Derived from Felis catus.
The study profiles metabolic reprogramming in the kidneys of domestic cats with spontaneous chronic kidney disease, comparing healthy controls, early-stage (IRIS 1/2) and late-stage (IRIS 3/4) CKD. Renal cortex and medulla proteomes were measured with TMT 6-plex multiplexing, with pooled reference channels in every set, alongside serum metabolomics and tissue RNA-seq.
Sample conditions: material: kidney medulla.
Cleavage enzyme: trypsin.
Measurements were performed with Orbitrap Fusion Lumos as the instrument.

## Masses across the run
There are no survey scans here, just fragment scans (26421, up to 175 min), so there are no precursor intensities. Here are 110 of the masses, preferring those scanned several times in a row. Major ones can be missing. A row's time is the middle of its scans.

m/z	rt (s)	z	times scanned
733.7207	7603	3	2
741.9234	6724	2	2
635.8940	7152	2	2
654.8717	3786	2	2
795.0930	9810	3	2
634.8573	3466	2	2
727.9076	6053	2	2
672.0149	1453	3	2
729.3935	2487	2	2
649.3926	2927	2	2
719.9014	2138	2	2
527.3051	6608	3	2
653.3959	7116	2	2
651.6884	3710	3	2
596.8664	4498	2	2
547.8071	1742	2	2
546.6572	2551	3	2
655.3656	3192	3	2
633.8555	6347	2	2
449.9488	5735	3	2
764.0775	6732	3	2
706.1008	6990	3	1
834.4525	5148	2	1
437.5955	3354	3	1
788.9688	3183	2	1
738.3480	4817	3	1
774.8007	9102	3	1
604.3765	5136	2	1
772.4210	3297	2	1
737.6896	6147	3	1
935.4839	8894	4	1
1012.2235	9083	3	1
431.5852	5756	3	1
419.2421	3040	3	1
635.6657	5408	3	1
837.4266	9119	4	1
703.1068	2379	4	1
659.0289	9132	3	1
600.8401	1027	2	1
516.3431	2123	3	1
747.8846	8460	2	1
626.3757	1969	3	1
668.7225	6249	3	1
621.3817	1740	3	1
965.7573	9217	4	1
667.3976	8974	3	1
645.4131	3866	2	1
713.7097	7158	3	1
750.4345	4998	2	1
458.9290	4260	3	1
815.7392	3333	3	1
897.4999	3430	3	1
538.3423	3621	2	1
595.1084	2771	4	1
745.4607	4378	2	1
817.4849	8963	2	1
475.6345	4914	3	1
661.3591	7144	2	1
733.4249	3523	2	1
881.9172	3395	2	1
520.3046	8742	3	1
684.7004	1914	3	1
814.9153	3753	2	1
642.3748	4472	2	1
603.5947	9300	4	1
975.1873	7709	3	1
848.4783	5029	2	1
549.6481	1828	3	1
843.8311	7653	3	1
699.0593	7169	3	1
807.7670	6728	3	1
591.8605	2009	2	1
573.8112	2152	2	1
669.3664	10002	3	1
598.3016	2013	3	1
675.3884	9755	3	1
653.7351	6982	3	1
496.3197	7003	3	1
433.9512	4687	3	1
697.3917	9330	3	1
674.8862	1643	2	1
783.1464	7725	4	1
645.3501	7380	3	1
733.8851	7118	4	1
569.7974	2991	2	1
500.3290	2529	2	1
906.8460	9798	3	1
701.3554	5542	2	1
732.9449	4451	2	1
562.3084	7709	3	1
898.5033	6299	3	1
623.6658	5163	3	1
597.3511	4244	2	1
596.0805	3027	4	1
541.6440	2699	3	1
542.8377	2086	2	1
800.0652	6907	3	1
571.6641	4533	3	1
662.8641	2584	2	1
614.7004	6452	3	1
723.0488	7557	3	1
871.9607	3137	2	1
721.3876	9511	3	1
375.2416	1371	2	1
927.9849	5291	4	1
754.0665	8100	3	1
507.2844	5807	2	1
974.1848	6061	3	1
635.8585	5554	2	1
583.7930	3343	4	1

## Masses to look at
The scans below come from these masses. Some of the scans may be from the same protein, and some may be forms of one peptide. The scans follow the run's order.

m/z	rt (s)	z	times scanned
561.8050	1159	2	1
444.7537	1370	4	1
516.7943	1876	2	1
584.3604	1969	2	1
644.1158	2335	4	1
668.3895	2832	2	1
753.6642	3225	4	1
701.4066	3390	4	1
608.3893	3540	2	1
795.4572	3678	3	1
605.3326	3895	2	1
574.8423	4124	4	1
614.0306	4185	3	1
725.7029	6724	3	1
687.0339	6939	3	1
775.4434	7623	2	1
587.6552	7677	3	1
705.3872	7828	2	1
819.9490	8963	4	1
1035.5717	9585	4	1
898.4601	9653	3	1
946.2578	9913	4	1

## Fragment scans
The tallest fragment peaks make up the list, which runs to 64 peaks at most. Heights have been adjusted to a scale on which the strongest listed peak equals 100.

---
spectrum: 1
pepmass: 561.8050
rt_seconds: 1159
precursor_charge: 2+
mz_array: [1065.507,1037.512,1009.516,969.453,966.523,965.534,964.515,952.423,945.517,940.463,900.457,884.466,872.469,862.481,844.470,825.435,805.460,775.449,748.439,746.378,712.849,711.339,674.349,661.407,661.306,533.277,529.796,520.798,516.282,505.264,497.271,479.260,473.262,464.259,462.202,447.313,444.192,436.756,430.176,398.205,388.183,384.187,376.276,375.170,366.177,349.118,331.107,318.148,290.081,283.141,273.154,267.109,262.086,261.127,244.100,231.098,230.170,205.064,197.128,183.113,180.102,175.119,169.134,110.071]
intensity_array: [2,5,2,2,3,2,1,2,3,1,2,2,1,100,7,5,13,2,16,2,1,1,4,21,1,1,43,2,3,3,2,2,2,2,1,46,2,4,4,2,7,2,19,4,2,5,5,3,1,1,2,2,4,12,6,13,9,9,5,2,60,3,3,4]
Sequence: IM(ox)GGSVDAK(tmt)
Chance of being right: 0.99
Annotated peaks: {"b2-CH4SO+": 197.128, "internal M(ox)G": 205.064, "cleaved tag": 230.170, "b2+": 261.127, "internal M(ox)GG": 262.086, "b3+": 318.148, "internal M(ox)GGS": 349.118, "b4+": 375.170, "y1+": 376.276, "b5-CH4SO+": 398.205, "b5-H2O+": 444.192, "y2+": 447.313, "b5+": 462.202, "y8-CH4SO++": 473.262, "b6-CH4SO+": 497.271, "y8++": 505.264, "y4+": 661.407, "y5+": 748.439, "y6+": 805.460, "y7-H2O+": 844.470, "y7+": 862.481, "y8-CH4SO+": 945.517, "y8+": 1009.516}

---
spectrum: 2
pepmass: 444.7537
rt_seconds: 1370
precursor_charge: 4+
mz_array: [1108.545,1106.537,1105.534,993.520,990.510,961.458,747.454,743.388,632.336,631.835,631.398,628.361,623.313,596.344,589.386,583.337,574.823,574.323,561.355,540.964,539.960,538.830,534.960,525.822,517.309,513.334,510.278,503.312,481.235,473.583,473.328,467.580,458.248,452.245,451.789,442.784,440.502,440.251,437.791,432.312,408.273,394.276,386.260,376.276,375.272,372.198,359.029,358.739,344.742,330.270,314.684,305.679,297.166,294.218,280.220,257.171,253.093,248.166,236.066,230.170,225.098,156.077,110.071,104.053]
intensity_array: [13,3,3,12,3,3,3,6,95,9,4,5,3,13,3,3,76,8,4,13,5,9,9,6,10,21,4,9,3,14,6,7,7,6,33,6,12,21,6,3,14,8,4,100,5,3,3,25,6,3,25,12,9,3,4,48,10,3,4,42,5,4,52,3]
Sequence: (tmt)-K(tmt)EVSMDDHK(tmt)
Chance of being right: 0.98
Annotated peaks: {"Imm-M": 104.053, "Imm-H": 110.071, "internal DH-CO": 225.098, "cleaved tag": 230.170, "internal DH": 253.093, "y2++": 257.171, "b1++": 294.218, "y3-H2O++": 305.679, "y3++": 314.684, "b2++": 358.739, "y4++": 372.198, "y1+": 376.276, "b3++": 408.273, "prec-H2O++++": 440.251, "prec-H2O++++ 13C": 440.502, "b4-H2O++": 442.784, "b4++": 451.789, "b8+++": 467.580, "y6++": 481.235, "y2+": 513.334, "b5++": 517.309, "b6++": 574.823, "y3+": 628.361, "b7++": 632.336, "y4+": 743.388, "y6+": 961.458}

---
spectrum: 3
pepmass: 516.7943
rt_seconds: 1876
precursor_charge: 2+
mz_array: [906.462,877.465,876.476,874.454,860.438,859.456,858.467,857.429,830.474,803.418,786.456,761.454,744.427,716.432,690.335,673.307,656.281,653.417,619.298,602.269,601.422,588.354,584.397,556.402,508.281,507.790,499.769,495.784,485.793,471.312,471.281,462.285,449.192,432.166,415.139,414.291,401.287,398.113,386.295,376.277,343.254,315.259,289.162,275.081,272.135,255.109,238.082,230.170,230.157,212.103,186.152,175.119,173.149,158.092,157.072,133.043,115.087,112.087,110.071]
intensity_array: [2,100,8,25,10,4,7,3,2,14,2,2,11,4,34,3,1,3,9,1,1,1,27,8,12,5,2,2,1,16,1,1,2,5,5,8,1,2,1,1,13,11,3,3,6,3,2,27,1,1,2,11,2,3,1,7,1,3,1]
Sequence: (tmt)-IAGLC(cam)NR
Chance of being right: 0.99
Annotated peaks: {"Imm-R-NH3": 112.087, "Imm-C(cam)": 133.043, "y1-NH3+": 158.092, "y1+": 175.119, "cleaved tag": 230.170, "y2-NH3+": 272.135, "internal C(cam)N": 275.081, "y2+": 289.162, "a1+": 315.259, "b1+": 343.254, "a2+": 386.295, "b2+": 414.291, "y3-NH3+": 432.166, "y3+": 449.192, "b3+": 471.312, "prec-H2O++": 507.790, "prec-NH3++": 508.281, "a4+": 556.402, "b4+": 584.397, "y5-NH3+": 602.269, "y5+": 619.298, "y6-NH3+": 673.307, "y6+": 690.335, "a5+": 716.432, "b5+": 744.427, "a6+": 830.474, "b6+": 858.467}

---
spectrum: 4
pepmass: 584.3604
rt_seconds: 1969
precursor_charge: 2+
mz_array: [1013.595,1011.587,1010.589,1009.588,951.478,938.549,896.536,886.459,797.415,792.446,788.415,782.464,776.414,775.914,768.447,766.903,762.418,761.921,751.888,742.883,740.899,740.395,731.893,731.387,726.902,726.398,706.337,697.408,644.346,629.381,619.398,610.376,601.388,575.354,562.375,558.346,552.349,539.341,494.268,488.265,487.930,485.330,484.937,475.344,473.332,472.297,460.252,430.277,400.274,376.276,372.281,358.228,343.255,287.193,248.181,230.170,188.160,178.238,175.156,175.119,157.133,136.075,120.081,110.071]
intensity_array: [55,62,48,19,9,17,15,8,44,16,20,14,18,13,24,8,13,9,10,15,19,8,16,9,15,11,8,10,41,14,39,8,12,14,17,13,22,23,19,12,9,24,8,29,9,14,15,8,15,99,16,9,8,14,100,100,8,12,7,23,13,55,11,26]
Sequence: (tmt)-GIGTAYK(tmt)
Chance of being right: 0.98
Annotated peaks: {"Imm-Y": 136.075, "cleaved tag": 230.170, "b1+": 287.193, "a2+": 372.281, "y1+": 376.276, "b2+": 400.274, "y2+": 539.341, "b4+": 558.346, "prec-H2O++": 575.354, "a5+": 601.388, "y3+": 610.376, "b5+": 629.381, "y5+": 768.447, "b6+": 792.446}

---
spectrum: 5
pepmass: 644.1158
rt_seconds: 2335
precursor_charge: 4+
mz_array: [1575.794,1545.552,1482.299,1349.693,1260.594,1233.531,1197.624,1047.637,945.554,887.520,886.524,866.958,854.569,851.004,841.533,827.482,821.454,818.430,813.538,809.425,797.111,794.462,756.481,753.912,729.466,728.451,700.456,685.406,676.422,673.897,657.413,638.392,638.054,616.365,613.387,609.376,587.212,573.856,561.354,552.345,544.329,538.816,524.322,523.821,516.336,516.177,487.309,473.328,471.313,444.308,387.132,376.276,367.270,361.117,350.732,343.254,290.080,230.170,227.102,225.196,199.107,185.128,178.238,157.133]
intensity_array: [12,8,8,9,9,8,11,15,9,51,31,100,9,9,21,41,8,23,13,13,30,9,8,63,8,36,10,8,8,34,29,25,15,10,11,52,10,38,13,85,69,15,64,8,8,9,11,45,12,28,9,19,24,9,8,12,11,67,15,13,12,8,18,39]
Sequence: AIGEK(tmt)LPEC(cam)EAVC(cam)GK(tmt)PK(tmt)
Chance of being right: 0.99
Annotated peaks: {"a2+": 157.133, "b2+": 185.128, "internal PE-CO": 199.107, "internal PE": 227.102, "cleaved tag": 230.170, "internal EC(cam)": 290.080, "internal C(cam)EA": 361.117, "y1+": 376.276, "internal PEC(cam)": 387.132, "y4++": 444.308, "y2+": 473.328, "internal EK(tmt)": 487.309, "internal PEC(cam)E": 516.177, "y5++": 524.322, "internal GEK(tmt)": 544.329, "y6++": 573.856, "internal PEC(cam)EA": 587.212, "y7++": 609.376, "internal IGEK(tmt)": 657.413, "y8++": 673.897, "a5+": 700.456, "b5+": 728.451, "y9++": 753.912, "y15+++": 797.111, "y10-H2O++": 809.425, "a6+": 813.538, "y10++": 818.430, "b6+": 841.533, "y11++": 866.958, "y5+": 1047.637}

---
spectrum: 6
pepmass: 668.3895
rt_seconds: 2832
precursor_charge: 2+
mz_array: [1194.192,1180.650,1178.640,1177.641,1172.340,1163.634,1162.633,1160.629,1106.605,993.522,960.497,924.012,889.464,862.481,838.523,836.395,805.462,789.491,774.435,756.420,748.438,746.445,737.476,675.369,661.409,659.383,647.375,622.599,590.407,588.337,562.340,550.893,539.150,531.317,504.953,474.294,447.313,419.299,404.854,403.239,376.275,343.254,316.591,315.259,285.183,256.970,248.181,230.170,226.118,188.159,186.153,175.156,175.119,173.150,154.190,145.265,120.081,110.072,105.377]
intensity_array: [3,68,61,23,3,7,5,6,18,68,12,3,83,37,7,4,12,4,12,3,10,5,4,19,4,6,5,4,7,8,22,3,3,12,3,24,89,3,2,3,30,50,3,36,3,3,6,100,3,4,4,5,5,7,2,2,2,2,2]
Compared with scan 1, this peptide measures about 213.17 Da heavier. The peaks in common include scan 1's y1+, y2+, y4+, y5+, y6+ and y7+. Moved by the same mass: scan 1's b2+ to 474.294, b3+ to 531.317, b4+ to 588.337, b5+ to 675.369.
Sequence: (tmt)-IMGGSVDAK(tmt)
Chance of being right: 0.99
Annotated peaks: {"cleaved tag": 230.170, "a1+": 315.259, "b1+": 343.254, "y1+": 376.275, "y2+": 447.313, "b2+": 474.294, "b3+": 531.317, "y3+": 562.340, "b4+": 588.337, "a5+": 647.375, "prec-H2O++": 659.383, "y4+": 661.409, "b5+": 675.369, "a6+": 746.445, "y5+": 748.438, "b6-H2O+": 756.420, "b6+": 774.435, "y6+": 805.462, "y7+": 862.481, "b7+": 889.464, "b8+": 960.497, "y8+": 993.522}

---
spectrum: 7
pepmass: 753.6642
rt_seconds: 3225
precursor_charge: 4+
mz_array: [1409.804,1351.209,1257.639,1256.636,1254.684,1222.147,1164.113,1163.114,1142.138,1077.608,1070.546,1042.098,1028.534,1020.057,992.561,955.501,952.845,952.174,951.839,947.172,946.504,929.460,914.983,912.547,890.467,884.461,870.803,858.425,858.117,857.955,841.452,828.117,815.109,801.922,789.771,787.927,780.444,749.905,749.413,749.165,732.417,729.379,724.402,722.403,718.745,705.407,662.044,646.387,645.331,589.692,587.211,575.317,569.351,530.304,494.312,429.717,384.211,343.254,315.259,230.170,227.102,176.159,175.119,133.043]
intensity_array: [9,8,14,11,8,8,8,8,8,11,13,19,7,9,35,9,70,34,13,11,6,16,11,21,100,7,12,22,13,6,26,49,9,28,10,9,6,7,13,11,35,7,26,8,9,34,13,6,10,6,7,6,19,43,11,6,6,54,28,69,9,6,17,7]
Sequence: (tmt)-LPEC(cam)EAVC(cam)GK(tmt)PK(tmt)NPVDQVQR
Chance of being right: 0.99
Annotated peaks: {"Imm-C(cam)": 133.043, "y1+": 175.119, "internal PE": 227.102, "cleaved tag": 230.170, "a1+": 315.259, "b1+": 343.254, "y4+": 530.304, "b3+": 569.351, "internal C(cam)GK(tmt)": 575.317, "internal PEC(cam)EA": 587.211, "y11+++": 589.692, "y5+": 645.331, "y13+++": 662.044, "y10++": 705.407, "y15+++": 718.745, "b13+++": 724.402, "b4+": 729.379, "prec-H2O++++": 749.165, "prec-NH3++++": 749.413, "b15+++": 789.771, "b10++": 801.922, "y17+++": 815.109, "b16+++": 828.117, "y7+": 841.452, "y18+++": 858.117, "b5+": 858.425, "b17+++": 870.803, "y19+++": 890.467, "y12++": 912.547, "b6+": 929.460, "b19+++": 946.504, "y8+": 955.501, "y13++": 992.561, "b7+": 1028.534, "y14++": 1042.098, "y15++": 1077.608, "y16++": 1142.138, "y17++": 1222.147, "y10+": 1409.804}

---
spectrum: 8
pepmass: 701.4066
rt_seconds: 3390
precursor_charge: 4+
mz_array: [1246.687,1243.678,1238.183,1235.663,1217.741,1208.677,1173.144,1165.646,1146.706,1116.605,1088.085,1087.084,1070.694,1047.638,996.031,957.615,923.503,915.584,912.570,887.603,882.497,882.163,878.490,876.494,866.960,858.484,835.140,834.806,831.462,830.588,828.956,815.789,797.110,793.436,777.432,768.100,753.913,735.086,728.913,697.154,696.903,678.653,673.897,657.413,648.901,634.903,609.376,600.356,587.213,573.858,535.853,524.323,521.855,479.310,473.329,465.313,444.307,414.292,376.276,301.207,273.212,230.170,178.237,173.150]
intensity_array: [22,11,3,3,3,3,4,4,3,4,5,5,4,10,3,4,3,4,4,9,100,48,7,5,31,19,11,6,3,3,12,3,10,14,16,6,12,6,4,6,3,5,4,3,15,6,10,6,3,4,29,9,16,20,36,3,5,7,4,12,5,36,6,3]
Relative to scan 5, the neutral mass is about 229.16 Da heavier. Shared peaks include scan 5's y5+, y5++, y6++, y7++, y8++, y9++, y11++ and y15+++. Moved by the same mass: scan 5's b2+ to 414.292, b5+ to 957.615, b6+ to 1070.694.
Sequence: (tmt)-AIGEK(tmt)LPEC(cam)EAVC(cam)GK(tmt)PK(tmt)
Chance of being right: 0.99
Annotated peaks: {"cleaved tag": 230.170, "a1+": 273.212, "b1+": 301.207, "y1+": 376.276, "b2+": 414.292, "y4++": 444.307, "y2+": 473.329, "b5++": 479.310, "y5++": 524.323, "b6++": 535.853, "y6++": 573.858, "internal PEC(cam)EA": 587.213, "b4+": 600.356, "y7++": 609.376, "b8++": 648.901, "internal IGEK(tmt)": 657.413, "y8++": 673.897, "prec-H2O++++": 696.903, "prec-NH3++++": 697.154, "b9++": 728.913, "y13+++": 735.086, "y9++": 753.913, "b15+++": 777.432, "b10++": 793.436, "y15+++": 797.110, "b11++": 828.956, "y3+": 830.588, "y16+++": 834.806, "y16+++ 13C": 835.140, "y11++": 866.960, "b12++": 878.490, "y4+": 887.603, "y12++": 923.503, "b5+": 957.615, "y5+": 1047.638, "b6+": 1070.694, "y6+": 1146.706, "b15++": 1165.646, "y7+": 1217.741}

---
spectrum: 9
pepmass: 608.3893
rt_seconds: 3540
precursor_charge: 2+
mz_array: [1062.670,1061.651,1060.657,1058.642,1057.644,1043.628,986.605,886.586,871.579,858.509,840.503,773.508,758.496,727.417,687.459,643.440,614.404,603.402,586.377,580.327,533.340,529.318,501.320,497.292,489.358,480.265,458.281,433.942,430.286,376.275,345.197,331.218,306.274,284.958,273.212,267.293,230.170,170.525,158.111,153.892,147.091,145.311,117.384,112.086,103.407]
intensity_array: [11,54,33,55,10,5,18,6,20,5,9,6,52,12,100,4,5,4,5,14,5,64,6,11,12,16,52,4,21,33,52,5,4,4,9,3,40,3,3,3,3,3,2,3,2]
Sequence: (tmt)-DIAPTLK(tmt)
Chance of being right: 0.95
Annotated peaks: {"cleaved tag": 230.170, "b1+": 345.197, "y1+": 376.275, "a2+": 430.286, "b2+": 458.281, "y2+": 489.358, "a3+": 501.320, "b3+": 529.318, "y4+": 687.459, "b5+": 727.417, "y5+": 758.496, "b6+": 840.503, "y6+": 871.579}
Apparently also in the isolation window: (tmt)-TIVAINK(tmt), charge 2, m/z 608.90; its peaks: y3+ 603.402, b4+ 614.404, y5+ 773.508, y6+ 886.586

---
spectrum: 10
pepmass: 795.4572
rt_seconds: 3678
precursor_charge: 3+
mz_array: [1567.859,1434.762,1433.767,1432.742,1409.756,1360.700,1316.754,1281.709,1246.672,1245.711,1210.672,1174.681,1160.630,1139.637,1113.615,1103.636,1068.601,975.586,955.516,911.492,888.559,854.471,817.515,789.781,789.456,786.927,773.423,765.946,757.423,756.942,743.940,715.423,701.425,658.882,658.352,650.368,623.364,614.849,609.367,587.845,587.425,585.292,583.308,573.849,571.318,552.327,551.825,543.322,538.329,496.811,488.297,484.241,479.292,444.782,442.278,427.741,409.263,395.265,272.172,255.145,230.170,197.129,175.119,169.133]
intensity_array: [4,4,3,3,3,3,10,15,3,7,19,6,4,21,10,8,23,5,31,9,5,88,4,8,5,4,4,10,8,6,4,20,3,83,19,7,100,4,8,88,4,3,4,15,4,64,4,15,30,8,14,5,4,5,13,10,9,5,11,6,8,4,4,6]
Sequence: (tmt)-K(tmt)TEASQAAALTPVSEAVPR
Chance of being right: 0.99
Annotated peaks: {"internal PV-CO": 169.133, "y1+": 175.119, "internal PV": 197.129, "cleaved tag": 230.170, "y2-NH3+": 255.145, "y2+": 272.172, "b3++": 409.263, "y8++": 427.741, "y4+": 442.278, "b4++": 444.782, "b5-H2O++": 479.292, "internal PVSEA": 484.241, "b5++": 488.297, "b6-H2O++": 543.322, "b6++": 552.327, "y5+": 571.318, "internal PVSEAV": 583.308, "b1+": 587.425, "b7++": 587.845, "b8-NH3++": 614.849, "b8++": 623.364, "b9-NH3++": 650.368, "y6+": 658.352, "b9++": 658.882, "b10++": 715.423, "b11-H2O++": 756.942, "y7+": 757.423, "b11++": 765.946, "prec-H2O+++": 789.456, "prec-NH3+++": 789.781, "b3+": 817.515, "y8+": 854.471, "b4+": 888.559, "y9+": 955.516, "b5+": 975.586, "y10+": 1068.601, "b6+": 1103.636, "y11+": 1139.637, "b7+": 1174.681, "y12+": 1210.672, "b8+": 1245.711, "y13+": 1281.709, "b9+": 1316.754, "y14+": 1409.756, "y16+": 1567.859}

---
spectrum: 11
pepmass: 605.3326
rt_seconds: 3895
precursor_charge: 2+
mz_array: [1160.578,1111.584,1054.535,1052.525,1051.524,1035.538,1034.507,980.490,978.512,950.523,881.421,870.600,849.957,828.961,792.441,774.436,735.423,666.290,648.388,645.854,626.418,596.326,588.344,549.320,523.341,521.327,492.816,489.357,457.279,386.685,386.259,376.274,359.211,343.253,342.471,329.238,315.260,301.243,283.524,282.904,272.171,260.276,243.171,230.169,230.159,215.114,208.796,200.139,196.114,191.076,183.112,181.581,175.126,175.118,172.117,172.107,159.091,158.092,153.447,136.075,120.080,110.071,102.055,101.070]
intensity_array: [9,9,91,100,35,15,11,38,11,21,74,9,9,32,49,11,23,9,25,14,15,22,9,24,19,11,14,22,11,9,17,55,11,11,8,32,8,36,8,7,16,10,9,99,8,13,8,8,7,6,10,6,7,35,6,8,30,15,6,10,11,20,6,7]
Sequence: (tmt)-VGYVSGWGR
Chance of being right: 0.99
Annotated peaks: {"Imm-Y": 136.075, "y1-NH3+": 158.092, "Imm-W": 159.091, "y1+": 175.118, "y2-NH3+": 215.114, "cleaved tag": 230.169, "a1+": 301.243, "b1+": 329.238, "b2+": 386.259, "a3+": 521.327, "b3+": 549.320, "prec-H2O++": 596.326, "b4+": 648.388, "b5+": 735.423, "b6-H2O+": 774.436, "b6+": 792.441, "y8+": 881.421, "a7+": 950.523, "b7+": 978.512, "b8+": 1035.538}

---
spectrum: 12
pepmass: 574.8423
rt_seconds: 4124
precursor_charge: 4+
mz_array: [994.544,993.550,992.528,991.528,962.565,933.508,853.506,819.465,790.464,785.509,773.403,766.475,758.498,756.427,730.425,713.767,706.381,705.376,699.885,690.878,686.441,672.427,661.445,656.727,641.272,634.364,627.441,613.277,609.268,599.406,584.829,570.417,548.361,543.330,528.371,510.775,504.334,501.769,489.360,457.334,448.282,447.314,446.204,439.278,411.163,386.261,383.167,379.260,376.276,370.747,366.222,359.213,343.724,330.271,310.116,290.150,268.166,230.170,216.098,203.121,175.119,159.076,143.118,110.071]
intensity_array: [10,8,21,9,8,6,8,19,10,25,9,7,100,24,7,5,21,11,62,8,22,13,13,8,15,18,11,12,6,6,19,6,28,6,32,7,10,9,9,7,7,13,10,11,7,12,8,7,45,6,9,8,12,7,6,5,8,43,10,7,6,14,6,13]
Sequence: SAGIK(tmt)VIMVTGDHPITAK(tmt)
Chance of being right: 0.99
Annotated peaks: {"Imm-H": 110.071, "b2+": 159.076, "b3+": 216.098, "cleaved tag": 230.170, "internal GDH": 310.116, "b5++": 343.724, "y5-H2O++": 370.747, "y1+": 376.276, "internal TGDH": 411.163, "y6-H2O++": 439.278, "y2+": 447.314, "y6++": 448.282, "internal K(tmt)V": 457.334, "internal GIK(tmt)": 528.371, "y3+": 548.361, "internal IK(tmt)V": 570.417, "y9++": 584.829, "internal AGIK(tmt)": 599.406, "internal GIK(tmt)V": 627.441, "y10++": 634.364, "y14+++": 656.727, "y4+": 661.445, "b5+": 686.441, "y11-H2O++": 690.878, "y11++": 699.885, "y12++": 756.427, "y5+": 758.498, "b6+": 785.509, "y7-NH3+": 993.550}

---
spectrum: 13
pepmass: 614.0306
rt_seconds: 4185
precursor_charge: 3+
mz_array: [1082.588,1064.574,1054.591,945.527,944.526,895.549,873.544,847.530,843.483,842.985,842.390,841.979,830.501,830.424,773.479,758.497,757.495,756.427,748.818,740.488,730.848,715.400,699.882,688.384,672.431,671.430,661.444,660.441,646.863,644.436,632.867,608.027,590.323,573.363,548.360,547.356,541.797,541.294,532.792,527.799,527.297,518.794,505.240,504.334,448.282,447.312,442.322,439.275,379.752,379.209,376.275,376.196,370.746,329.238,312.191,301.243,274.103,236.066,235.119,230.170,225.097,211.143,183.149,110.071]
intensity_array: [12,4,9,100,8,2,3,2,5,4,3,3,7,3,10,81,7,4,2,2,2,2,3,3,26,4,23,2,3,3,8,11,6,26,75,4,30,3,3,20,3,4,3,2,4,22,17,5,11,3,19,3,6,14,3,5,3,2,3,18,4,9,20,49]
Against scan 12, this peptide measures about 456.27 Da lighter. Shared peaks include that scan's y1+, y2+, y3+, y4+, y5+, y6++, y11++ and y12++. Moved by the same mass: that scan's b6+ to 329.238 (b1+ here).
Sequence: (tmt)-VIMVTGDHPITAK(tmt)
Chance of being right: 0.99
Annotated peaks: {"Imm-H": 110.071, "internal PI-CO": 183.149, "internal PI": 211.143, "cleaved tag": 230.170, "internal HP": 235.119, "internal TGD": 274.103, "a1+": 301.243, "internal PIT": 312.191, "b1+": 329.238, "y5-H2O++": 370.746, "y1+": 376.275, "y5++": 379.752, "y6-H2O++": 439.275, "b2+": 442.322, "y2+": 447.312, "y6++": 448.282, "b8-H2O++": 532.792, "b8++": 541.797, "y3+": 548.360, "b3+": 573.363, "b9++": 590.323, "prec-H2O+++": 608.027, "a4+": 644.436, "b10++": 646.863, "y4+": 661.444, "b4+": 672.431, "b11-H2O++": 688.384, "y11++": 699.882, "y5-H2O+": 740.488, "y12++": 756.427, "y5+": 758.497, "b5+": 773.479, "b6+": 830.501, "y6+": 895.549, "b7+": 945.527, "a8+": 1054.591, "b8-H2O+": 1064.574, "b8+": 1082.588}

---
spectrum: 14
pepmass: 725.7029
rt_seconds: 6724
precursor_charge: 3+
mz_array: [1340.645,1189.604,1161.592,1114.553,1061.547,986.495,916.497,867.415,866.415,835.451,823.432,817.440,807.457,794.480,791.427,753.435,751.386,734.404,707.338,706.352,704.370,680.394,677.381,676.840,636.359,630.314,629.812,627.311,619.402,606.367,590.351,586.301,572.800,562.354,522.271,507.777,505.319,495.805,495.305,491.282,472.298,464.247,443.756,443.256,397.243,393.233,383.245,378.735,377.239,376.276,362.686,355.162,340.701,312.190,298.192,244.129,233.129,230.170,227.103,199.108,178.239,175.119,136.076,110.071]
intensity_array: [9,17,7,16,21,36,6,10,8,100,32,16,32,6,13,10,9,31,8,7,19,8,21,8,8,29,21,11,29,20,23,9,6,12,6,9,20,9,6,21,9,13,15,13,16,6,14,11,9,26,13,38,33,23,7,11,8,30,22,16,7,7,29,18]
Sequence: (tmt)-FNVSGTPEQYVPYSTTR
Chance of being right: 0.99
Annotated peaks: {"Imm-Y": 136.076, "y1+": 175.119, "internal TP": 199.108, "internal PE": 227.103, "cleaved tag": 230.170, "internal VSG": 244.129, "internal PEQ": 355.162, "y6++": 362.686, "b1+": 377.239, "y4+": 464.247, "b2+": 491.282, "a3+": 562.354, "b3+": 590.351, "y5+": 627.311, "b4+": 677.381, "y6-H2O+": 706.352, "y6-NH3+": 707.338, "b5+": 734.404, "a6+": 807.457, "b6-H2O+": 817.440, "y7+": 823.432, "b6+": 835.451, "y8+": 986.495, "b8+": 1061.547, "y9+": 1114.553, "b9+": 1189.604, "y11+": 1340.645}
Apparently also in the isolation window: (tmt)-YLLHEEEDYFTEK(tmt), charge 3, m/z 725.37; its peaks: y1+ 376.276, y2+ 505.319, y3+ 606.367, b3+ 619.402, y4+ 753.435, y5+ 916.497

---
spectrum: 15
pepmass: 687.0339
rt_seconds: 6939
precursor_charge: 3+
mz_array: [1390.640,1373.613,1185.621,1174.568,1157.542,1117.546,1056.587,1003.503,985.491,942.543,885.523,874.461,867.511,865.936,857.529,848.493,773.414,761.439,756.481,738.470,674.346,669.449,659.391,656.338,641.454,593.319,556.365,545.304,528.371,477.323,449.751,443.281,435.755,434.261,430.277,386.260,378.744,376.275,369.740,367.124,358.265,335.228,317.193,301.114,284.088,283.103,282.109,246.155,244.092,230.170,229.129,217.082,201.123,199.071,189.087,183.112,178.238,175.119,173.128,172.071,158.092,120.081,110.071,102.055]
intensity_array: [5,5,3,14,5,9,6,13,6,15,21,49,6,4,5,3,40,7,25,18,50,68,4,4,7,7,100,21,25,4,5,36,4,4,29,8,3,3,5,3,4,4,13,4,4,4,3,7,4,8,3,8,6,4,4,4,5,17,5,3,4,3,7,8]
Sequence: (tmt)-GVGIISEGNETVEDIAAR
Chance of being right: 0.99
Annotated peaks: {"Imm-E": 102.055, "y1-NH3+": 158.092, "internal GN": 172.071, "internal IS-CO": 173.128, "y1+": 175.119, "internal IS-H2O": 183.112, "internal SE-CO": 189.087, "internal SE-H2O": 199.071, "internal IS": 201.123, "internal SE": 217.082, "y2-NH3+": 229.129, "cleaved tag": 230.170, "internal NE": 244.092, "y2+": 246.155, "internal EGN-H2O": 283.103, "internal EGN": 301.114, "y3+": 317.193, "a2+": 358.265, "b2+": 386.260, "y4+": 430.277, "b3+": 443.281, "a4+": 528.371, "y5+": 545.304, "b4+": 556.365, "a5+": 641.454, "y6-H2O+": 656.338, "b5+": 669.449, "y6+": 674.346, "b6-H2O+": 738.470, "b6+": 756.481, "y7+": 773.414, "a7+": 857.529, "b7-H2O+": 867.511, "y8+": 874.461, "b7+": 885.523, "b8+": 942.543, "y9-H2O+": 985.491, "y9+": 1003.503, "b9+": 1056.587, "y10+": 1117.546, "y11-NH3+": 1157.542, "y11+": 1174.568, "b10+": 1185.621, "y13-NH3+": 1373.613, "y13+": 1390.640}

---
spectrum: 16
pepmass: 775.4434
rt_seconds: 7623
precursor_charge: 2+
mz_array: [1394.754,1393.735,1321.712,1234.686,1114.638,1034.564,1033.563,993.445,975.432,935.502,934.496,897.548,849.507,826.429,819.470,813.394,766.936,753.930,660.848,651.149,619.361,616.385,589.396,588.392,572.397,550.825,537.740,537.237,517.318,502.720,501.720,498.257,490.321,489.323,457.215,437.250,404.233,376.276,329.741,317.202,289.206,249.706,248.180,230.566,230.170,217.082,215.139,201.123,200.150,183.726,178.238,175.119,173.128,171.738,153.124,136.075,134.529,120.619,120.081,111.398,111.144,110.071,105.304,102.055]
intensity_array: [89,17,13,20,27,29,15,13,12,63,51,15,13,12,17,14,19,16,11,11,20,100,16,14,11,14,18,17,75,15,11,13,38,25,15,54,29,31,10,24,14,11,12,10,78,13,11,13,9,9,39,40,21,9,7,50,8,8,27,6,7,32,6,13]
Sequence: (tmt)-SSLVPALTDYVR
Chance of being right: 0.99
Annotated peaks: {"Imm-Y": 136.075, "y1+": 175.119, "cleaved tag": 230.170, "a1+": 289.206, "b1+": 317.202, "b2+": 404.233, "y3+": 437.250, "a3+": 489.323, "internal PALTD": 498.257, "b3+": 517.318, "a4+": 588.392, "b4+": 616.385, "y8+": 934.496, "y9+": 1033.563}

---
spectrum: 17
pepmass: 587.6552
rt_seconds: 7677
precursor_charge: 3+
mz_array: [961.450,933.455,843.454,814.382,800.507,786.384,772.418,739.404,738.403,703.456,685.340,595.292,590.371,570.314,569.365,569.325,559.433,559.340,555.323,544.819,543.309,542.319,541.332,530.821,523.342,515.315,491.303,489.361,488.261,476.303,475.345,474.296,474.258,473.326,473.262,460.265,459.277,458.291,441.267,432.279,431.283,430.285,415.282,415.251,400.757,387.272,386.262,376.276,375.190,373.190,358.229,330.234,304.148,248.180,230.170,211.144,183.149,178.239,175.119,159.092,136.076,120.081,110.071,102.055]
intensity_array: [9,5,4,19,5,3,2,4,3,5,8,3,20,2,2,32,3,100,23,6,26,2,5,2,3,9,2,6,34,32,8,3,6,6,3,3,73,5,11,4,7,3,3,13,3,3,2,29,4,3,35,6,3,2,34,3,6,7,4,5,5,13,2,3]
Sequence: (tmt)-YYEEFPIDVK(tmt)
Chance of being right: 0.99
Annotated peaks: {"Imm-E": 102.055, "Imm-F": 120.081, "Imm-Y": 136.076, "cleaved tag": 230.170, "y1+": 376.276, "y5++": 400.757, "y6++": 474.296, "y2+": 475.345, "y3+": 590.371, "b3+": 685.340, "y4+": 703.456, "a4+": 786.384, "y5+": 800.507, "b4+": 814.382, "a5+": 933.455, "b5+": 961.450}

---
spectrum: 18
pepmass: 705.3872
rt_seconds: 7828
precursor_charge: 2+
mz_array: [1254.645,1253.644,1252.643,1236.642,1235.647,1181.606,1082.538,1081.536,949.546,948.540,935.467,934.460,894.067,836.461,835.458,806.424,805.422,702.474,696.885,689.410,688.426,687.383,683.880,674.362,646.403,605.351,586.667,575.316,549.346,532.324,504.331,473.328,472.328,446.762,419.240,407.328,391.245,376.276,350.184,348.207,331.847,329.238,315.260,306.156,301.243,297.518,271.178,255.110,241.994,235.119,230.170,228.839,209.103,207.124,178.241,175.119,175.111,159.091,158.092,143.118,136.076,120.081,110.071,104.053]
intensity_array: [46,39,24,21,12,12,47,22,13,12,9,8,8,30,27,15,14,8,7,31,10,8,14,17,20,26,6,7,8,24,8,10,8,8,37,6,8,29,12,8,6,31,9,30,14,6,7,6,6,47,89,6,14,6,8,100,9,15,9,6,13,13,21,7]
Sequence: (tmt)-VFEVMLATDR
Chance of being right: 0.99
Annotated peaks: {"Imm-M": 104.053, "Imm-F": 120.081, "y1-NH3+": 158.092, "y1+": 175.119, "cleaved tag": 230.170, "a1+": 301.243, "b1+": 329.238, "y5+": 575.316, "b3+": 605.351, "y7+": 805.422, "b5+": 835.458, "y8+": 934.460, "b6+": 948.540, "b6+ 13C": 949.546, "y9+": 1081.536, "b9+": 1235.647}

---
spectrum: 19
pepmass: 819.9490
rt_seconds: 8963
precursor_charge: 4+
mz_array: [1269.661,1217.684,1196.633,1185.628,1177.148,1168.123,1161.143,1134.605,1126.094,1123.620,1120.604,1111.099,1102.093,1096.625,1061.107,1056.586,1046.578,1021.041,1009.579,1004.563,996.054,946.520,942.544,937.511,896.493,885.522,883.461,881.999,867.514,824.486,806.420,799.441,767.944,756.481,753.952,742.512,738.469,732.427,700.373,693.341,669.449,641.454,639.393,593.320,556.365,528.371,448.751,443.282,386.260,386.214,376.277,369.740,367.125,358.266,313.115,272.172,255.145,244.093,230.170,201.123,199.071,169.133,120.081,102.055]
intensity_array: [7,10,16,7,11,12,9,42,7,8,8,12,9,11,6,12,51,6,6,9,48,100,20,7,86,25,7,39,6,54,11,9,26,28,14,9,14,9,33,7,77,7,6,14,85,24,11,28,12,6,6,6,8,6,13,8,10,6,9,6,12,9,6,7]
Relative to scan 15, the neutral mass is about 1217.69 Da heavier. Shared peaks include scan 15's b3+, b4+, b5+, b6+, b7+, b8+, b9+ and b10+.
Sequence: (tmt)-GVGIISEGNETVEDIAARLNIPVSQVNPR
Chance of being right: 0.99
Annotated peaks: {"Imm-E": 102.055, "internal IS": 201.123, "cleaved tag": 230.170, "internal NE": 244.093, "y2-NH3+": 255.145, "y2+": 272.172, "a2+": 358.266, "y3+": 386.214, "b2+": 386.260, "b3+": 443.282, "y8++": 448.751, "a4+": 528.371, "b4+": 556.365, "a5+": 641.454, "b5+": 669.449, "y6+": 700.373, "y13++": 732.427, "b6-H2O+": 738.469, "b6+": 756.481, "y14++": 767.944, "y7+": 799.441, "y15++": 824.486, "b7-H2O+": 867.514, "y16++": 881.999, "b7+": 885.522, "y8+": 896.493, "y17-H2O++": 937.511, "b8+": 942.544, "y17++": 946.520, "y18++": 996.054, "y9+": 1009.579, "b18++": 1021.041, "y19++": 1046.578, "b9+": 1056.586, "y20-H2O++": 1102.093, "y20++": 1111.099, "y10+": 1123.620, "b20-NH3++": 1126.094, "b20++": 1134.605, "y21++": 1168.123, "b10+": 1185.628, "y22++": 1196.633, "b11-NH3+": 1269.661}

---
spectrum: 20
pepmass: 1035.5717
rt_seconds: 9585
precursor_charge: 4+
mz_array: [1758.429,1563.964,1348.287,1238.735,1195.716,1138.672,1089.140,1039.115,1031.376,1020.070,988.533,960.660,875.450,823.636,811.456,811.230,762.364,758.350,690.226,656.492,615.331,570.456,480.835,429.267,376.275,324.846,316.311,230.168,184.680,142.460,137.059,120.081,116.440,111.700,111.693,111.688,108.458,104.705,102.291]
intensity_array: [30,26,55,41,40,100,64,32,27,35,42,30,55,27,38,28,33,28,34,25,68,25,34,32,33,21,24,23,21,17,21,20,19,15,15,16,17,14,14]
Sequence: (tmt)-QAADM(ox)ILLDDNFASIVTGVEEGRLIFDNLK(tmt)K(tmt)
Chance of being right: 0.90
Annotated peaks: {"Imm-F": 120.081, "cleaved tag": 230.168, "y1+": 376.275, "b2+": 429.267, "y4++": 480.835, "b4+": 615.331, "b5+": 762.364, "b6-CH4SO+": 811.456, "b6+": 875.450, "y4+": 960.660, "b7+": 988.533, "y15++": 1089.140, "y16++": 1138.672, "y18++": 1238.735}

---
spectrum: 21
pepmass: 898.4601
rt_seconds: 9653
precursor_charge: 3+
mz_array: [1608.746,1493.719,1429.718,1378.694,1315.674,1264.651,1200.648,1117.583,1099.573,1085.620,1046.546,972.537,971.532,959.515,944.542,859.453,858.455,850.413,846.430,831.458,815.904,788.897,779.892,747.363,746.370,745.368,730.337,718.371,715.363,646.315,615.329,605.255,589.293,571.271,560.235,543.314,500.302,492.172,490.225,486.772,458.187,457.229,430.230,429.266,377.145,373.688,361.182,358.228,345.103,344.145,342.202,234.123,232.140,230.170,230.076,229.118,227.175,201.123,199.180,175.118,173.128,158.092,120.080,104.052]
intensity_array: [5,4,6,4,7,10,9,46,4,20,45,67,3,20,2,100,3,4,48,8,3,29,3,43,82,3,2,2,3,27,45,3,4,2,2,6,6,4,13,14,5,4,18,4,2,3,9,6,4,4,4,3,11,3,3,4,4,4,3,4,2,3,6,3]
Sequence: (tmt)-QAADMILLDDNFASIVTGVEEGR
Chance of being right: 0.99
Annotated peaks: {"Imm-M": 104.052, "Imm-F": 120.080, "y1-NH3+": 158.092, "internal SI-CO": 173.128, "y1+": 175.118, "internal IL-CO": 199.180, "internal SI": 201.123, "internal IL": 227.175, "internal LD": 229.118, "internal DN": 230.076, "cleaved tag": 230.170, "y2+": 232.140, "internal LLD": 342.202, "internal LDD": 344.145, "internal DDN": 345.103, "b1+": 358.228, "y3+": 361.182, "internal DNF": 377.145, "b2+": 429.266, "internal LLDD": 457.229, "internal LDDN": 458.187, "y4+": 490.225, "internal DDNF": 492.172, "b3+": 500.302, "y5+": 589.293, "b4+": 615.329, "y6+": 646.315, "a5+": 718.371, "y7-NH3+": 730.337, "b5+": 746.370, "y7+": 747.363, "a6+": 831.458, "y8+": 846.430, "b6+": 859.453, "a7+": 944.542, "y9+": 959.515, "b7+": 972.537, "y10+": 1046.546, "b8+": 1085.620, "y11-H2O+": 1099.573, "y11+": 1117.583, "b9+": 1200.648, "y12+": 1264.651, "b10+": 1315.674, "y13+": 1378.694, "b11+": 1429.718, "y14+": 1493.719, "y15+": 1608.746}

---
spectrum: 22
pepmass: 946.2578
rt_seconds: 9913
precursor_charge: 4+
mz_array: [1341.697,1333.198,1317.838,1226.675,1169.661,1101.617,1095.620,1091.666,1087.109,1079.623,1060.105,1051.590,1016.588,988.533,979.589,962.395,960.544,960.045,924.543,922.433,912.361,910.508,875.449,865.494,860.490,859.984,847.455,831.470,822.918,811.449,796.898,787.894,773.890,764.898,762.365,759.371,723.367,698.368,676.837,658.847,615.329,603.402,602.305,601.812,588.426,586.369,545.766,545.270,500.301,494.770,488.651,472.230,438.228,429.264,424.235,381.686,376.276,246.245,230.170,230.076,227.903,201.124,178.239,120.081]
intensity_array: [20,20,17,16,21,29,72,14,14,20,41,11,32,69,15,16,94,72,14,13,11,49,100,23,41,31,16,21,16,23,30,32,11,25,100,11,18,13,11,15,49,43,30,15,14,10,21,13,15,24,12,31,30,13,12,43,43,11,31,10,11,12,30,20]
Relative to scan 20, this peptide measures about 357.26 Da lighter. The peaks in common include that scan's b2+, b4+, b5+, b6+, b7+ and y1+. Moved by the same mass, divided by the ion's charge: scan 20's y4+ to 603.402 (y3+ here), y15++ to 910.508 (y14++ here), y16++ to 960.045 (y15++ here), y18++ to 1060.105 (y17++ here).
Sequence: (tmt)-QAADM(ox)ILLDDNFASIVTGVEEGRLIFDNLK(tmt)
Chance of being right: 0.99
Annotated peaks: {"Imm-F": 120.081, "internal SI": 201.124, "internal DN": 230.076, "cleaved tag": 230.170, "y1+": 376.276, "b2+": 429.264, "b3+": 500.301, "y3+": 603.402, "b4+": 615.329, "b5-CH4SO+": 698.368, "b5+": 762.365, "b6-CH4SO+": 811.449, "y12++": 831.470, "a6+": 847.455, "y13++": 859.984, "y13++ 13C": 860.490, "y5+": 865.494, "b6+": 875.449, "y14++": 910.508, "y15++": 960.045, "a7+": 960.544, "b7+": 988.533, "y16++": 1016.588, "y17-NH3++": 1051.590, "y17++": 1060.105, "y18-NH3++": 1087.109, "y7+": 1091.666, "y18++": 1095.620, "b8+": 1101.617}

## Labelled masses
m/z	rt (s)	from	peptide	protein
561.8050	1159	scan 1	IM(ox)GGSVDAK(tmt)	Haptoglobin (E3UTY9)
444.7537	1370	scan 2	(tmt)-K(tmt)EVSMDDHK(tmt)	ATP1A1
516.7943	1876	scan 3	(tmt)-IAGLC(cam)NR	ATP1A1
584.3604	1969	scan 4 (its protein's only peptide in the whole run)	(tmt)-GIGTAYK(tmt)	CDC42BPB (rests on one peptide)
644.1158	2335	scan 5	AIGEK(tmt)LPEC(cam)EAVC(cam)GK(tmt)PK(tmt)	Haptoglobin (E3UTY9)
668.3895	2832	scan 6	(tmt)-IMGGSVDAK(tmt)	Haptoglobin (E3UTY9)
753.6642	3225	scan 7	(tmt)-LPEC(cam)EAVC(cam)GK(tmt)PK(tmt)NPVDQVQR	Haptoglobin (E3UTY9)
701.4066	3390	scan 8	(tmt)-AIGEK(tmt)LPEC(cam)EAVC(cam)GK(tmt)PK(tmt)	Haptoglobin (E3UTY9)
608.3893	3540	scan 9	(tmt)-DIAPTLK(tmt)	Haptoglobin (E3UTY9)
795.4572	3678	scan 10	(tmt)-K(tmt)TEASQAAALTPVSEAVPR	CAST
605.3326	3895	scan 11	(tmt)-VGYVSGWGR	Haptoglobin (E3UTY9)
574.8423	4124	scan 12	SAGIK(tmt)VIMVTGDHPITAK(tmt)	ATP1A1
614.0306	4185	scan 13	(tmt)-VIMVTGDHPITAK(tmt)	ATP1A1
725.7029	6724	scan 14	(tmt)-FNVSGTPEQYVPYSTTR	NDUFA12
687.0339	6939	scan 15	(tmt)-GVGIISEGNETVEDIAAR	ATP1A1
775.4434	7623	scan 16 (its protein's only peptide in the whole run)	(tmt)-SSLVPALTDYVR	CUTA (rests on one peptide)
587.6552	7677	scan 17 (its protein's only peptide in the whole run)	(tmt)-YYEEFPIDVK(tmt)	GALNS (rests on one peptide)
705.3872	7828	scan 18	(tmt)-VFEVMLATDR	PCMT1
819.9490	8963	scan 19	(tmt)-GVGIISEGNETVEDIAARLNIPVSQVNPR	ATP1A1
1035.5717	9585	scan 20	(tmt)-QAADM(ox)ILLDDNFASIVTGVEEGRLIFDNLK(tmt)K(tmt)	ATP1A1
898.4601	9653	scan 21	(tmt)-QAADMILLDDNFASIVTGVEEGR	ATP1A1
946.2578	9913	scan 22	(tmt)-QAADM(ox)ILLDDNFASIVTGVEEGRLIFDNLK(tmt)	ATP1A1

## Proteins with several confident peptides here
- Scans 1, 5, 6, 7, 8, 9 and 11: 5 peptides of Haptoglobin (E3UTY9). These scans cover residues 78-111, 157-163 and 219-227 of its 347 residues.
- Scans 2, 3, 12, 13, 15, 19, 20, 21 and 22: 9 peptides of Sodium/potassium-transporting ATPase subunit alpha (ATP1A1, A0ABI8A2Q4). These scans cover residues 67-75, 454-460, 638-655, 660-688 and 774-804 of its 1075 residues.